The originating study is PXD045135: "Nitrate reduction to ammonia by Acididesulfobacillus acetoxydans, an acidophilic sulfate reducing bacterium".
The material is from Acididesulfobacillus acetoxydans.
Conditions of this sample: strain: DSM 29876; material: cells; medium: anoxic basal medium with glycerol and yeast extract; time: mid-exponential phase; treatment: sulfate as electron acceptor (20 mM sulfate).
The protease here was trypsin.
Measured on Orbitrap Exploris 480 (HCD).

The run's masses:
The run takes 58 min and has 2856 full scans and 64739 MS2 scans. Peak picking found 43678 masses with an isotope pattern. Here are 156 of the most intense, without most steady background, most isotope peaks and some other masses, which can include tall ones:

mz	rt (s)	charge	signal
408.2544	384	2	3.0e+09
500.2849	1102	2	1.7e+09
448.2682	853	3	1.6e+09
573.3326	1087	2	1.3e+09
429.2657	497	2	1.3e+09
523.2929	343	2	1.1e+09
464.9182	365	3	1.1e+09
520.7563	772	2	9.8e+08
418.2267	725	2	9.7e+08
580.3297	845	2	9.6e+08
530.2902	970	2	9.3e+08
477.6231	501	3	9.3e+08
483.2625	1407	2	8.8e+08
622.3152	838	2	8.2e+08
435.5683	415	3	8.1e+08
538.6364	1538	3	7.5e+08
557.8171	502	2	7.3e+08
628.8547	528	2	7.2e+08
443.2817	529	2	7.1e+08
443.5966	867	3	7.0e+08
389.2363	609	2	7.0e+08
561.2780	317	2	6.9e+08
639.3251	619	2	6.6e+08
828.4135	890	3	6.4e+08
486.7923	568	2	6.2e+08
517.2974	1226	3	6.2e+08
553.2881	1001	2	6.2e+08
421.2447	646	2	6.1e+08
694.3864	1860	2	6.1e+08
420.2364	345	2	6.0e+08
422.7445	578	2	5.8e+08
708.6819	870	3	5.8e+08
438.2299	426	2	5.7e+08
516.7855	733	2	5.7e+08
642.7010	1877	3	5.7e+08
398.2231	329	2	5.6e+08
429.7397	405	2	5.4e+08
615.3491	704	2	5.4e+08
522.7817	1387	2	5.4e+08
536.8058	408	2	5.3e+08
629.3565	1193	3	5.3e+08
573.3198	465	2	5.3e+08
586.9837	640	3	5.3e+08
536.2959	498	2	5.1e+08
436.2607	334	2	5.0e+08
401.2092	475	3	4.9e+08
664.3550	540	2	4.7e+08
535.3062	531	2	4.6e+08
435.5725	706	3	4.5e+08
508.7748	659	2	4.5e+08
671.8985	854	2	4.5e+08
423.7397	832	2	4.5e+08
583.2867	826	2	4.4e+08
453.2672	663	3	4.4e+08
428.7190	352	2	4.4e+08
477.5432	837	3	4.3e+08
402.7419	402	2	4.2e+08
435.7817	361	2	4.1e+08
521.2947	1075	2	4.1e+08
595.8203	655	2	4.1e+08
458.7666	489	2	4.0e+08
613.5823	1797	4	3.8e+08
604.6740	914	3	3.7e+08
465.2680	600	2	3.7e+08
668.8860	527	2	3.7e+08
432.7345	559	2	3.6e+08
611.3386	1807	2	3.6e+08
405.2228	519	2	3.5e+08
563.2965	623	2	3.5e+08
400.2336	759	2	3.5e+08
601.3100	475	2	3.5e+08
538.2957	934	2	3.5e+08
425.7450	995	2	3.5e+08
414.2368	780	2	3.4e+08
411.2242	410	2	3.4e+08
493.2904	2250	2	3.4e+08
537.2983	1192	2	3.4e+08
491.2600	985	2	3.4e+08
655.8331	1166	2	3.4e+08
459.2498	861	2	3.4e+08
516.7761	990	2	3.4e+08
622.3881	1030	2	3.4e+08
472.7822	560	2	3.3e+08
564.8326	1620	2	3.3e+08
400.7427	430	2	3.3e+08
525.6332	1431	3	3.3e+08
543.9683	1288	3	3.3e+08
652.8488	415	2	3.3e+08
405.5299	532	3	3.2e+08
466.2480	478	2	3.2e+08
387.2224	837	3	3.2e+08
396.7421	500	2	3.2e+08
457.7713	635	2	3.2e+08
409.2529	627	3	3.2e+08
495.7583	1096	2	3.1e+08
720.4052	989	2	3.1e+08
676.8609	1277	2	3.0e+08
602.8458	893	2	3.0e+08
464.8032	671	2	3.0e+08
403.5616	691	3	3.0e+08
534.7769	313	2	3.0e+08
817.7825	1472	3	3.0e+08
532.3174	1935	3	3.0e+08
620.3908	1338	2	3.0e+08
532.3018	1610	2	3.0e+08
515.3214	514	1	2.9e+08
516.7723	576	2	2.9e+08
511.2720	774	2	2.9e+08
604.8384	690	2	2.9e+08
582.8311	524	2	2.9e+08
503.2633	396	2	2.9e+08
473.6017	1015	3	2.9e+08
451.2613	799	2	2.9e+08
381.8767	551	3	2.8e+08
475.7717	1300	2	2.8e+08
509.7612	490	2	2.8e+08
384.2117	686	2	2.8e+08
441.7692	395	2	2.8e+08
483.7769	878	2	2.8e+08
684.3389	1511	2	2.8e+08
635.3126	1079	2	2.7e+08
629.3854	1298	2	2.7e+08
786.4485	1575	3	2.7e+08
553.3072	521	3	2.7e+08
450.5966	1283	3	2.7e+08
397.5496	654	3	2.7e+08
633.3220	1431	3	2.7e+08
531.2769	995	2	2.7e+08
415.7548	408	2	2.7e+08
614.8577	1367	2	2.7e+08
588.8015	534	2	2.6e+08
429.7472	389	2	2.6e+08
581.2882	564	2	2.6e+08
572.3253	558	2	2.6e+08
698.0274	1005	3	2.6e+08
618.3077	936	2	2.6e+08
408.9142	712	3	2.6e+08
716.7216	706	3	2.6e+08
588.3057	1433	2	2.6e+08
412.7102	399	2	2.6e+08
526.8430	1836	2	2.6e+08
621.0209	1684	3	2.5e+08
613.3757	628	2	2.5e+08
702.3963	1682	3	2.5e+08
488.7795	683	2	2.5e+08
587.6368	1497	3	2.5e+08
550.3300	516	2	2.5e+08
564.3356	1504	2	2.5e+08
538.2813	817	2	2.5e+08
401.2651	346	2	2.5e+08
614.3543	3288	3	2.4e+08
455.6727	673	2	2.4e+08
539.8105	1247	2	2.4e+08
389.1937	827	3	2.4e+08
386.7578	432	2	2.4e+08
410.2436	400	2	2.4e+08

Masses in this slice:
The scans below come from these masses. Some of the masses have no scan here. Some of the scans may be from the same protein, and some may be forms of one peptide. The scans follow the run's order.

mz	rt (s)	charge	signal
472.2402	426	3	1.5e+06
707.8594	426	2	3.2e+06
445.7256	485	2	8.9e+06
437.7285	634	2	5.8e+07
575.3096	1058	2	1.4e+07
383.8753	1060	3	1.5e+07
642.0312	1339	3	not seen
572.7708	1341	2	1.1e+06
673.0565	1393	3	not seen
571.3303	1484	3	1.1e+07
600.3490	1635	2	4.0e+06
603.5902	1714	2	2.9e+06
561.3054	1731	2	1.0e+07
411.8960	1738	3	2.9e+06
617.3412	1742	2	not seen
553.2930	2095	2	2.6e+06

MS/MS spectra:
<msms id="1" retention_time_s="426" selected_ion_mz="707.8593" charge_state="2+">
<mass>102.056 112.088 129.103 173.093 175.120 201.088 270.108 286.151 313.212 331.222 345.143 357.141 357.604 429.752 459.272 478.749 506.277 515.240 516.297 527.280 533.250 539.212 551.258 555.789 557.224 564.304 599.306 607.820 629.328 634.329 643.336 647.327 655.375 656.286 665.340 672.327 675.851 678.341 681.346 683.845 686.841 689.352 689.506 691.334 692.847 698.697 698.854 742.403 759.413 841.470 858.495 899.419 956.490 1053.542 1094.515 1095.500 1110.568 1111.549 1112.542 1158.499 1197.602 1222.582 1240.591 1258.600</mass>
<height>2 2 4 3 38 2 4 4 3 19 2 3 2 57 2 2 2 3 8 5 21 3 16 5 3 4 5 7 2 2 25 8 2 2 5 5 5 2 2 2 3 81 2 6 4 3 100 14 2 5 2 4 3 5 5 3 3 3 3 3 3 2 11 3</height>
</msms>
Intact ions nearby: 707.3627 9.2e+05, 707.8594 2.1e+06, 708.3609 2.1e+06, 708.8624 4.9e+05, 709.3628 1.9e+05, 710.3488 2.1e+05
Interpretation: EASGPDVSRGGVQR
P(correct): 99%
Protein: ATP-dependent protease ATPase subunit HslU (hslU, A0A8S0XZS8)
Ions assigned:
a1: 102.06
Imm-R-NH3: 112.09
a2: 173.09
y1: 175.12
b2: 201.09
b3-H2O: 270.11
y2-NH3: 286.15
b4: 345.14
SGPD internal: 357.14
y8^2: 429.75
y4: 459.27
y9-NH3^2: 478.75
y5: 516.30
y10-NH3^2: 527.28
b6-H2O: 539.21
y11-NH3^2: 555.79
b6: 557.22
y11^2: 564.30
y12-NH3^2: 599.31
y12^2: 607.82
y13-H2O^2: 634.33
y13^2: 643.34
y6-NH3: 655.38
b7: 656.29
p-H2O^2: 698.85
y7-NH3: 742.40
y8-NH3: 841.47
y8: 858.50
b9: 899.42
y9-NH3: 956.49
y10-NH3: 1053.54
y11-NH3: 1110.57
b12: 1112.54
y12-NH3: 1197.60
b13-H2O: 1222.58
b13: 1240.59

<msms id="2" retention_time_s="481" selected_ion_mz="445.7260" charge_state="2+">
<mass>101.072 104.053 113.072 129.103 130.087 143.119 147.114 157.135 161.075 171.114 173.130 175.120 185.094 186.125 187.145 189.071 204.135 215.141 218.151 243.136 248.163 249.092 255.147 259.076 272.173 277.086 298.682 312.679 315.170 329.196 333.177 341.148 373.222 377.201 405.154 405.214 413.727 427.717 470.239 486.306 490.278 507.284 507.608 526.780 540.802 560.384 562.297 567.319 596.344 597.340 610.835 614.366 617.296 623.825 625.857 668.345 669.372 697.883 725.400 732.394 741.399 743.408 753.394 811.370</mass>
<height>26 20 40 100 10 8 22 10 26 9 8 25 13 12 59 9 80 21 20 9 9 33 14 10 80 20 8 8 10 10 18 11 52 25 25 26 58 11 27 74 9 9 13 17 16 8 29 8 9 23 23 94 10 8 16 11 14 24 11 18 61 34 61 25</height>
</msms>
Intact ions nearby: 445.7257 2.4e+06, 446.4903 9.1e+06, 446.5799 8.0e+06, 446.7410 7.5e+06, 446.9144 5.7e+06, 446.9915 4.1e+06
Interpretation: M(ox)EQLTPR
P(correct): 99%
Protein: ATP-dependent protease ATPase subunit HslU (hslU, A0A8S0XZS8)
Ions assigned:
Imm-Q: 101.07
Imm-M: 104.05
y1: 175.12
a2: 249.09
y2-NH3: 255.15
b2-H2O: 259.08
y2: 272.17
b2: 277.09
y5-H2O^2: 298.68
b3-CH4SO: 341.15
y3: 373.22
p-CH4SO^2: 413.73
y4: 486.31
y5-NH3: 597.34
y5: 614.37
y6-H2O: 725.40
y6: 743.41

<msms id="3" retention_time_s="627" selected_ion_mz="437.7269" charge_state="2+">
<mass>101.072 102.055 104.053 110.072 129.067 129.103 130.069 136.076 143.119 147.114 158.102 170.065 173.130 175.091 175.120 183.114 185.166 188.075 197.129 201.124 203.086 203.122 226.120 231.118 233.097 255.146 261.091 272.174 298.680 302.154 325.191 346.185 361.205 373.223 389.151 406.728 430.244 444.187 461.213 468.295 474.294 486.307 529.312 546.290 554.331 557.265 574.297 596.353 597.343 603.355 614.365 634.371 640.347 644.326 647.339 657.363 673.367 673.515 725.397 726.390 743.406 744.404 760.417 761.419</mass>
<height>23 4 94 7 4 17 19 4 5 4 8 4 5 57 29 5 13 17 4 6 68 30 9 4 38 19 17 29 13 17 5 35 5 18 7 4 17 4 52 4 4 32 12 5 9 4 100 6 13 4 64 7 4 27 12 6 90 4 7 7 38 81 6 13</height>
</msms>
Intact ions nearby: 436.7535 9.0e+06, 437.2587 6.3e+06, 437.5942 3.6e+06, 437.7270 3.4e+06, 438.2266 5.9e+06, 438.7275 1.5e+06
Compared with scan 2, this peptide measures about 16.00 Da lighter. Recurring here: scan 2's y1, y2, y3, y4, y5 and y6. Shifted by that mass: scan 2's b2 to 261.09.
Interpretation: MEQLTPR
P(correct): 99%
Protein: ATP-dependent protease ATPase subunit HslU (hslU, A0A8S0XZS8)
Ions assigned:
Imm-Q: 101.07
Imm-E: 102.06
Imm-M: 104.05
y1: 175.12
a2: 233.10
y2-NH3: 255.15
b2: 261.09
y2: 272.17
y5-H2O^2: 298.68
y3: 373.22
b3: 389.15
y4-H2O: 468.30
y4: 486.31
y5-H2O: 596.35
y5-NH3: 597.34
y5: 614.37
y6-H2O: 725.40
y6-NH3: 726.39
y6: 743.41

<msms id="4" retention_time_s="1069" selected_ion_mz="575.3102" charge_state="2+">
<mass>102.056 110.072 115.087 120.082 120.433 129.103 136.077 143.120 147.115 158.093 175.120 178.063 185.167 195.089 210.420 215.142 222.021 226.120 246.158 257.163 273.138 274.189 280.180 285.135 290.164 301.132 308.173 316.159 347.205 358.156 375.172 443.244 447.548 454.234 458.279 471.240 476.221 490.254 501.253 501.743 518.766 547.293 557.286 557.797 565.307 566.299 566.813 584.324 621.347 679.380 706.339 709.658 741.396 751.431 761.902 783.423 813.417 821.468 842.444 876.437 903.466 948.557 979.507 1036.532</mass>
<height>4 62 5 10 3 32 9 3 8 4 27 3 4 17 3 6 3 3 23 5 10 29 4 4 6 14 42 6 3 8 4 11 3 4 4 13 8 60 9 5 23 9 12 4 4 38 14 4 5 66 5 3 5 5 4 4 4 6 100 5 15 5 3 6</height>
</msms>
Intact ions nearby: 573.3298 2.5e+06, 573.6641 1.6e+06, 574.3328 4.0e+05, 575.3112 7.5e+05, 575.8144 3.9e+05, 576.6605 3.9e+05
Interpretation: LGHYLYEVR
P(correct): 99%
Protein: Riboflavin biosynthesis protein RibBA (ribBA, A0A8S0WGE8)
Ions assigned:
Imm-E: 102.06
Imm-H: 110.07
Imm-Y: 136.08
a2: 143.12
y1-NH3: 158.09
y1: 175.12
GH internal: 195.09
y2-NH3: 257.16
HY-CO internal: 273.14
y2: 274.19
a3: 280.18
b3-H2O: 290.16
HY internal: 301.13
b3: 308.17
GHY internal: 358.16
a4: 443.24
b4: 471.24
y7^2: 490.25
y8^2: 518.77
y4: 566.30
b5: 584.32
y5: 679.38
y6: 842.44
b7: 876.44
y7: 979.51
y8: 1036.53

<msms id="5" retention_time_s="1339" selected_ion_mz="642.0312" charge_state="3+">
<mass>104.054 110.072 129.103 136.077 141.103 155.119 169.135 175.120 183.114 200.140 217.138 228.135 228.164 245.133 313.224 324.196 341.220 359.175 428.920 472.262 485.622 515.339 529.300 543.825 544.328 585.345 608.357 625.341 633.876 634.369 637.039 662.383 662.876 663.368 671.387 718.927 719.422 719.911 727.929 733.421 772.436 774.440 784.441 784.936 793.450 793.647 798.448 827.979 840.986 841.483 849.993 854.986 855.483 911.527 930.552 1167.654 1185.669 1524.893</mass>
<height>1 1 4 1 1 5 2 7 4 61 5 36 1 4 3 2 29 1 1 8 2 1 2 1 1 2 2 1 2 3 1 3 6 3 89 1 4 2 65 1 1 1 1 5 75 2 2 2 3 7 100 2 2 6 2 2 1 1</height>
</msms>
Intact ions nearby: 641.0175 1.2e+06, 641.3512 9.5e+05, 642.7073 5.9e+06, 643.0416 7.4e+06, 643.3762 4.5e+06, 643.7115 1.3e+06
Interpretation: NILM(ox)IGPT(-h2o)GVGKTEIARR
P(correct): 85%
Protein: ATP-dependent protease ATPase subunit HslU (hslU, A0A8S0XZS8)
Ions assigned:
Imm-M: 104.05
y1: 175.12
a2: 200.14
b2: 228.14
a3: 313.22
b3-NH3: 324.20
b3: 341.22
y4: 515.34
y10^2: 543.83
y10^2 M+1: 544.33
y11^2: 585.35
y12^2: 633.88
y13^2: 662.38
y14^2: 718.93
y8: 930.55

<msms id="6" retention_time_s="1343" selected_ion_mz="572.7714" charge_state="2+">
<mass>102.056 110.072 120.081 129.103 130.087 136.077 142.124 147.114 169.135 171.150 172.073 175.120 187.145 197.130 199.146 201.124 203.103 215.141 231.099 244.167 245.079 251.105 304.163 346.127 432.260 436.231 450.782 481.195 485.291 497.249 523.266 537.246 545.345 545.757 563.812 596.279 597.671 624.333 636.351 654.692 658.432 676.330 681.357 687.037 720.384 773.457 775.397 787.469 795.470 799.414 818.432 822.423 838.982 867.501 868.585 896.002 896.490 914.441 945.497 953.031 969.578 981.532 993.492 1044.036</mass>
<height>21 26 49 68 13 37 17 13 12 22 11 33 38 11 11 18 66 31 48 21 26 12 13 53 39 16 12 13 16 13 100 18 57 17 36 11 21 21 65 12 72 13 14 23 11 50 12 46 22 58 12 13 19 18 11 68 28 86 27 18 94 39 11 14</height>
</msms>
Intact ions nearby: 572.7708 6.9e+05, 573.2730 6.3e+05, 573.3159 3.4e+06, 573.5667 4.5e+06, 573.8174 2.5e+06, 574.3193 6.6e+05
Interpretation: TEDYISGRFG
P(correct): 99%
Protein: Phosphate import ATP-binding protein PstB (DEACI_2457, A0A8S0W3K6)
Ions assigned:
Imm-E: 102.06
Imm-F: 120.08
Imm-Y: 136.08
a2: 203.10
b2: 231.10
b3: 346.13
y4: 436.23
y5: 523.27
y6: 636.35
y7: 799.41
y8: 914.44
Probable co-eluting peptide: ITNGNGGSHVRIDPVDILKER/4 at m/z 573.32, with y1 175.12, b2 215.14, y2 304.16, y3 432.26, y4 545.35, y5 658.43, y6 773.46, y8 969.58

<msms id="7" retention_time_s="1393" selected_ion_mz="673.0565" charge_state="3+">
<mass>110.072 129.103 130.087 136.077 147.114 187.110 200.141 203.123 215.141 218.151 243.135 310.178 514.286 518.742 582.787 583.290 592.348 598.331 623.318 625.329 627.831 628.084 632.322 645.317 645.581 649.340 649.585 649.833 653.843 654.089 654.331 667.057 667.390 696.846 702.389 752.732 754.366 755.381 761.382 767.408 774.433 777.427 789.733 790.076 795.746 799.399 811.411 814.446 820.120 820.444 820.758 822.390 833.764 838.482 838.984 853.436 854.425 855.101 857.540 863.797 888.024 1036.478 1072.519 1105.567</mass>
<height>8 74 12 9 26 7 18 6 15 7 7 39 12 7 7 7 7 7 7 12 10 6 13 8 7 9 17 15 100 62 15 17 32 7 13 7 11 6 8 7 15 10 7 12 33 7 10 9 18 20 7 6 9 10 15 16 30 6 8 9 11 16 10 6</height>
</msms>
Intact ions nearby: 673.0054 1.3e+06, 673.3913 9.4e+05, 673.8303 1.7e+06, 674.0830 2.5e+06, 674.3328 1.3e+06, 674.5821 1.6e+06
Interpretation: EIVKELDRYIVGQKQAK
P(correct): 90%
Protein: ATP-dependent protease ATPase subunit HslU (hslU, A0A8S0XZS8)
Ions assigned:
y1-H2O: 129.10
y1-NH3: 130.09
Imm-Y: 136.08
y1: 147.11
y2-H2O: 200.14
a2: 215.14
y2: 218.15
b2: 243.14
y15^3: 592.35
p-H2O^3: 667.06
p-H2O^3 M+1: 667.39
y13^2: 774.43
y14^2: 838.48
y14^2 M+1: 838.98
y15^2: 888.02

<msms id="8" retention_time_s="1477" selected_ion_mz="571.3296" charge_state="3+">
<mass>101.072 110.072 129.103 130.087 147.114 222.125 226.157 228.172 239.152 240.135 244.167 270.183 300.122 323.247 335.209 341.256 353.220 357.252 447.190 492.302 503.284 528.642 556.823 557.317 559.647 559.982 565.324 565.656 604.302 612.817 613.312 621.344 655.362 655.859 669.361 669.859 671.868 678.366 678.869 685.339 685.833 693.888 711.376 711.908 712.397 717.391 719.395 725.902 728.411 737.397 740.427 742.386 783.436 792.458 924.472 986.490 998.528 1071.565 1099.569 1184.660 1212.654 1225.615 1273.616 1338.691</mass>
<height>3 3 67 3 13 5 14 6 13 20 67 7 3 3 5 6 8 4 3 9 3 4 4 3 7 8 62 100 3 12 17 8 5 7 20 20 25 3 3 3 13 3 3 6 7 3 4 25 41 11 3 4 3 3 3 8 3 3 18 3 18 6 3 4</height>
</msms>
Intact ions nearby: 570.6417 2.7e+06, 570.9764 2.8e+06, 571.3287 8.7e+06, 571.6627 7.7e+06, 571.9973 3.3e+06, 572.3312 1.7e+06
Interpretation: QKLTEELRDEILPK
P(correct): 99%
Protein: ATP-dependent protease ATPase subunit HslU (hslU, A0A8S0XZS8)
Ions assigned:
a1: 101.07
y1-H2O: 129.10
y1-NH3: 130.09
y1: 147.11
y2-H2O: 226.16
b2-H2O: 239.15
b2-NH3: 240.14
y2: 244.17
b3-NH3: 353.22
y3: 357.25
y8^2: 492.30
y13^3: 528.64
y9^2: 556.82
p-H2O^3: 565.32
p-NH3^3: 565.66
b10-H2O^2: 612.82
b10-NH3^2: 613.31
y10^2: 621.34
b11-H2O^2: 669.36
b11-NH3^2: 669.86
y11^2: 671.87
b11^2: 678.37
b11^2 M+1: 678.87
b6-H2O: 711.38
b12-H2O^2: 725.90
y12^2: 728.41
b13^2: 783.44
y13^2: 792.46
b10-NH3: 1225.62
b11-NH3: 1338.69

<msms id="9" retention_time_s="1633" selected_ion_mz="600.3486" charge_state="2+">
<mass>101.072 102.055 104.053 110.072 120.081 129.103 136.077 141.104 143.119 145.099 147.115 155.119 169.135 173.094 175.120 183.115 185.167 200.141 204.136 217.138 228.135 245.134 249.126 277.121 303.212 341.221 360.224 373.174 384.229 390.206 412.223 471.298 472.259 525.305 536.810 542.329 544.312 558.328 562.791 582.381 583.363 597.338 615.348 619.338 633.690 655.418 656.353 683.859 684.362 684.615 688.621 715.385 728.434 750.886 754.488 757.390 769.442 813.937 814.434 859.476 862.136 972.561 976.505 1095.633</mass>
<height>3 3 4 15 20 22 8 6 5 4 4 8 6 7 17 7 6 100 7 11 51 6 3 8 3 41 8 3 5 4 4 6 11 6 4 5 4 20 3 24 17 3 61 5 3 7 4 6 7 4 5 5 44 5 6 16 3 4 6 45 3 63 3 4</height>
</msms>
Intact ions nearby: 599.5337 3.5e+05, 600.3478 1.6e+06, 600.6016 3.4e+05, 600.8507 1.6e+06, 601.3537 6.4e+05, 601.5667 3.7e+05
Interpretation: NILMIGPTGVGK
P(correct): 99%
Protein: ATP-dependent protease ATPase subunit HslU (hslU, A0A8S0XZS8)
Ions assigned:
Imm-M: 104.05
y1-H2O: 129.10
y1: 147.12
a2: 200.14
y2: 204.14
LM-CO internal: 217.14
b2: 228.14
LM internal: 245.13
b3: 341.22
y4: 360.22
PTGVG internal: 412.22
b4: 472.26
y6: 558.33
y7-H2O: 597.34
y7: 615.35
y8: 728.43
y9: 859.48
y10: 972.56

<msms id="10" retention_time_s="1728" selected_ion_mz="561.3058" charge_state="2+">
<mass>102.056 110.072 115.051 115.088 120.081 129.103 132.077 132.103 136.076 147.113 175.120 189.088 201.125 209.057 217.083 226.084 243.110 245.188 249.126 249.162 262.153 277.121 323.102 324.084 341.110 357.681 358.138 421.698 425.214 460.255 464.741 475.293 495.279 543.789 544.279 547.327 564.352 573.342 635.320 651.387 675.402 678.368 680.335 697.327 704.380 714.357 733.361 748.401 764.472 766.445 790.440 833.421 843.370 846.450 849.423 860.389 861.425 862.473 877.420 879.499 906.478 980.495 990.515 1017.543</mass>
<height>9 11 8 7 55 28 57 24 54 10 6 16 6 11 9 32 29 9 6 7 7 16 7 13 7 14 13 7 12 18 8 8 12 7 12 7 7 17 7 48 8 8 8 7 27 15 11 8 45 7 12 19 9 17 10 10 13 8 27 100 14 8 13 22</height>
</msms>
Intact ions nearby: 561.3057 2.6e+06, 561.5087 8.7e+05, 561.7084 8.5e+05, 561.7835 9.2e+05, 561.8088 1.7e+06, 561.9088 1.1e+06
Interpretation: NQDLSRYIL
P(correct): 99%
Protein: ATP-dependent protease ATPase subunit HslU (hslU, A0A8S0XZS8)
Ions assigned:
y1: 132.10
Imm-Y: 136.08
LS internal: 201.13
b2-NH3: 226.08
b2: 243.11
y2: 245.19
b3-NH3: 341.11
b6^2: 357.68
b3: 358.14
y8-H2O^2: 495.28
y4-NH3: 547.33
y4: 564.35
y5: 651.39
b6-NH3: 697.33
b6: 714.36
y6: 764.47
a7: 849.42
b7-NH3: 860.39
y7-NH3: 862.47
b7: 877.42
y7: 879.50
b8: 990.52
Probable co-eluting peptide: AAFEMIGEVR/2 at m/z 561.79, with y1 175.12, y4 460.26, y5 573.34, y6 704.38, y7 833.42, y8 980.50

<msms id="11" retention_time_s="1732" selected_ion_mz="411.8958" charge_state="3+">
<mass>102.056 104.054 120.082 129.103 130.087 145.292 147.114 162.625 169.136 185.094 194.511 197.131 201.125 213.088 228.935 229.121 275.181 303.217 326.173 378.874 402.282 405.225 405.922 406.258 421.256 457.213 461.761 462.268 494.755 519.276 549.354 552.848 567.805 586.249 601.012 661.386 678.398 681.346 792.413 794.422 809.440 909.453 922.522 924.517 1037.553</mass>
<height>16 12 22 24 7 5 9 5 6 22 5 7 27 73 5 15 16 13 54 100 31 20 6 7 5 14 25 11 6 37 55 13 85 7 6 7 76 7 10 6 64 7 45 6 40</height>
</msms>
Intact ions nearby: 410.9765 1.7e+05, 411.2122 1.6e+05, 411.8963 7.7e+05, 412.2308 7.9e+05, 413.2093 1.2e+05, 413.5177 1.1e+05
Interpretation: VPDLMEFVRK
P(correct): 99%
Protein: Riboflavin biosynthesis protein RibBA (ribBA, A0A8S0WGE8)
Ions assigned:
Imm-E: 102.06
Imm-M: 104.05
Imm-F: 120.08
y1-H2O: 129.10
y1-NH3: 130.09
y1: 147.11
a2: 169.14
PD-CO internal: 185.09
b2: 197.13
DL-CO internal: 201.13
PD internal: 213.09
DL internal: 229.12
y4^2: 275.18
y2: 303.22
PDL internal: 326.17
y9^3: 378.87
y3: 402.28
y6^2: 405.23
PDLM internal: 457.21
y7^2: 461.76
y8^2: 519.28
y4: 549.35
y9^2: 567.81
y5: 678.40
y6-NH3: 792.41
y6: 809.44
y7: 922.52
y8: 1037.55

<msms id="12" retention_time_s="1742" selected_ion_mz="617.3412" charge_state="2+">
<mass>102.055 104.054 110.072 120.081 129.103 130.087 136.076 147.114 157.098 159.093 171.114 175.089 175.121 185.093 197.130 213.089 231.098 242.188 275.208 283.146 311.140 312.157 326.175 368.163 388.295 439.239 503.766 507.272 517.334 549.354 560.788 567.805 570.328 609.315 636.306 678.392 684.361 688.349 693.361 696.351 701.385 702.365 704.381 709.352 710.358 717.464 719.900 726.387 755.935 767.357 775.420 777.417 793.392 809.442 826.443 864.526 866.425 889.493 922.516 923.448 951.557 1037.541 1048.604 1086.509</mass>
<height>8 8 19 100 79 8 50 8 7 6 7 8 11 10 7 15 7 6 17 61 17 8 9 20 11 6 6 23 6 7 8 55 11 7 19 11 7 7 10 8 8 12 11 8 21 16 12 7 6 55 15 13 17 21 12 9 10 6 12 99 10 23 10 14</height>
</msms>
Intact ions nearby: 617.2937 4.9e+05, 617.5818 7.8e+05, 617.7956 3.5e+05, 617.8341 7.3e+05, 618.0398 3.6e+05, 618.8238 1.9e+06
Same neutral mass as scan 11, at another charge and at about the same time. Recurring here: scan 11's b2, y1, y4, y5, y6, y7, y8 and y9^2.
Interpretation: VPDLMEFVRK
P(correct): 99%
Protein: Riboflavin biosynthesis protein RibBA (ribBA, A0A8S0WGE8)
Ions assigned:
Imm-E: 102.06
Imm-M: 104.05
Imm-F: 120.08
y1-H2O: 129.10
y1-NH3: 130.09
y1: 147.11
b2: 197.13
b3: 312.16
PDL internal: 326.18
y4: 549.35
y9^2: 567.81
y5: 678.39
y6: 809.44
y7: 922.52
y8: 1037.54
Probable co-eluting peptide: FYGVMEGQFR/2 at m/z 617.29, with y1 175.12, b2 311.14, b3 368.16, y4 507.27, y6 767.36, y7 866.43, y8 923.45, y9 1086.51

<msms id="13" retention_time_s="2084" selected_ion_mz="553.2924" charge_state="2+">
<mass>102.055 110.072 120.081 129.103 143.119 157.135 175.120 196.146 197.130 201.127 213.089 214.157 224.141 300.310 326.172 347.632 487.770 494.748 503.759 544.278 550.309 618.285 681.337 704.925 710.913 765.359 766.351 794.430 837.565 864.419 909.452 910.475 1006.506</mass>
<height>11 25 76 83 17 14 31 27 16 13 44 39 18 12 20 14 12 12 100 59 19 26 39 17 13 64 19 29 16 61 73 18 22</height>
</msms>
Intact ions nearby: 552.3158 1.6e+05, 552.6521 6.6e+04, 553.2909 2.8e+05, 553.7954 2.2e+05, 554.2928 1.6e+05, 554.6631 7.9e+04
Against scan 11, this peptide measures about 128.10 Da lighter. Shared peaks include scan 11's b2. Shifted by that mass: scan 11's y2 to 175.12 (y1 here), y5 to 550.31 (y4 here), y6 to 681.34 (y5 here), y7 to 794.43 (y6 here), y8 to 909.45 (y7 here).
Interpretation: VPDLMEFVR
P(correct): 99%
Protein: Riboflavin biosynthesis protein RibBA (ribBA, A0A8S0WGE8)
Ions assigned:
Imm-E: 102.06
Imm-F: 120.08
y1: 175.12
b2: 197.13
PD internal: 213.09
PDL internal: 326.17
y8-H2O^2: 494.75
y8^2: 503.76
p-H2O^2: 544.28
y4: 550.31
y5: 681.34
y6: 794.43
y7: 909.45
y8: 1006.51

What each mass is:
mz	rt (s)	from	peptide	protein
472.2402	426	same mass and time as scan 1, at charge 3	EASGPDVSRGGVQR	hslU
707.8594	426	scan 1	EASGPDVSRGGVQR	hslU
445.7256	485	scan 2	M(ox)EQLTPR	hslU
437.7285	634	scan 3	MEQLTPR	hslU
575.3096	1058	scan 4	LGHYLYEVR	ribBA
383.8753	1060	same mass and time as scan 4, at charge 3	LGHYLYEVR	ribBA
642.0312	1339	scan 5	NILM(ox)IGPT(-h2o)GVGKTEIARR	hslU
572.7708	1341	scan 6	TEDYISGRFG	Phosphate import ATP-binding protein PstB (A0A8S0W3K6)
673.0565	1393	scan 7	EIVKELDRYIVGQKQAK	hslU
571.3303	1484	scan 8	QKLTEELRDEILPK	hslU
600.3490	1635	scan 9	NILMIGPTGVGK	hslU
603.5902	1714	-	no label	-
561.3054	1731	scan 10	NQDLSRYIL	hslU
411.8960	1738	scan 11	VPDLMEFVRK	ribBA
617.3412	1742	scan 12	VPDLMEFVRK	ribBA
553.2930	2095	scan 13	VPDLMEFVR	ribBA

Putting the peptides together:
- Scans 1, 2, 3, 5, 7, 8, 9 and 10: 7 peptides of ATP-dependent protease ATPase subunit HslU (hslU, A0A8S0XZS8). These scans cover residues 1-24, 38-69, 281-294 and 451-459 of its 459 residues.
- Scans 4, 11, 12 and 13: 3 peptides of Riboflavin biosynthesis protein RibBA (ribBA, A0A8S0WGE8). These scans cover residues 174-183 and 392-400 of its 400 residues.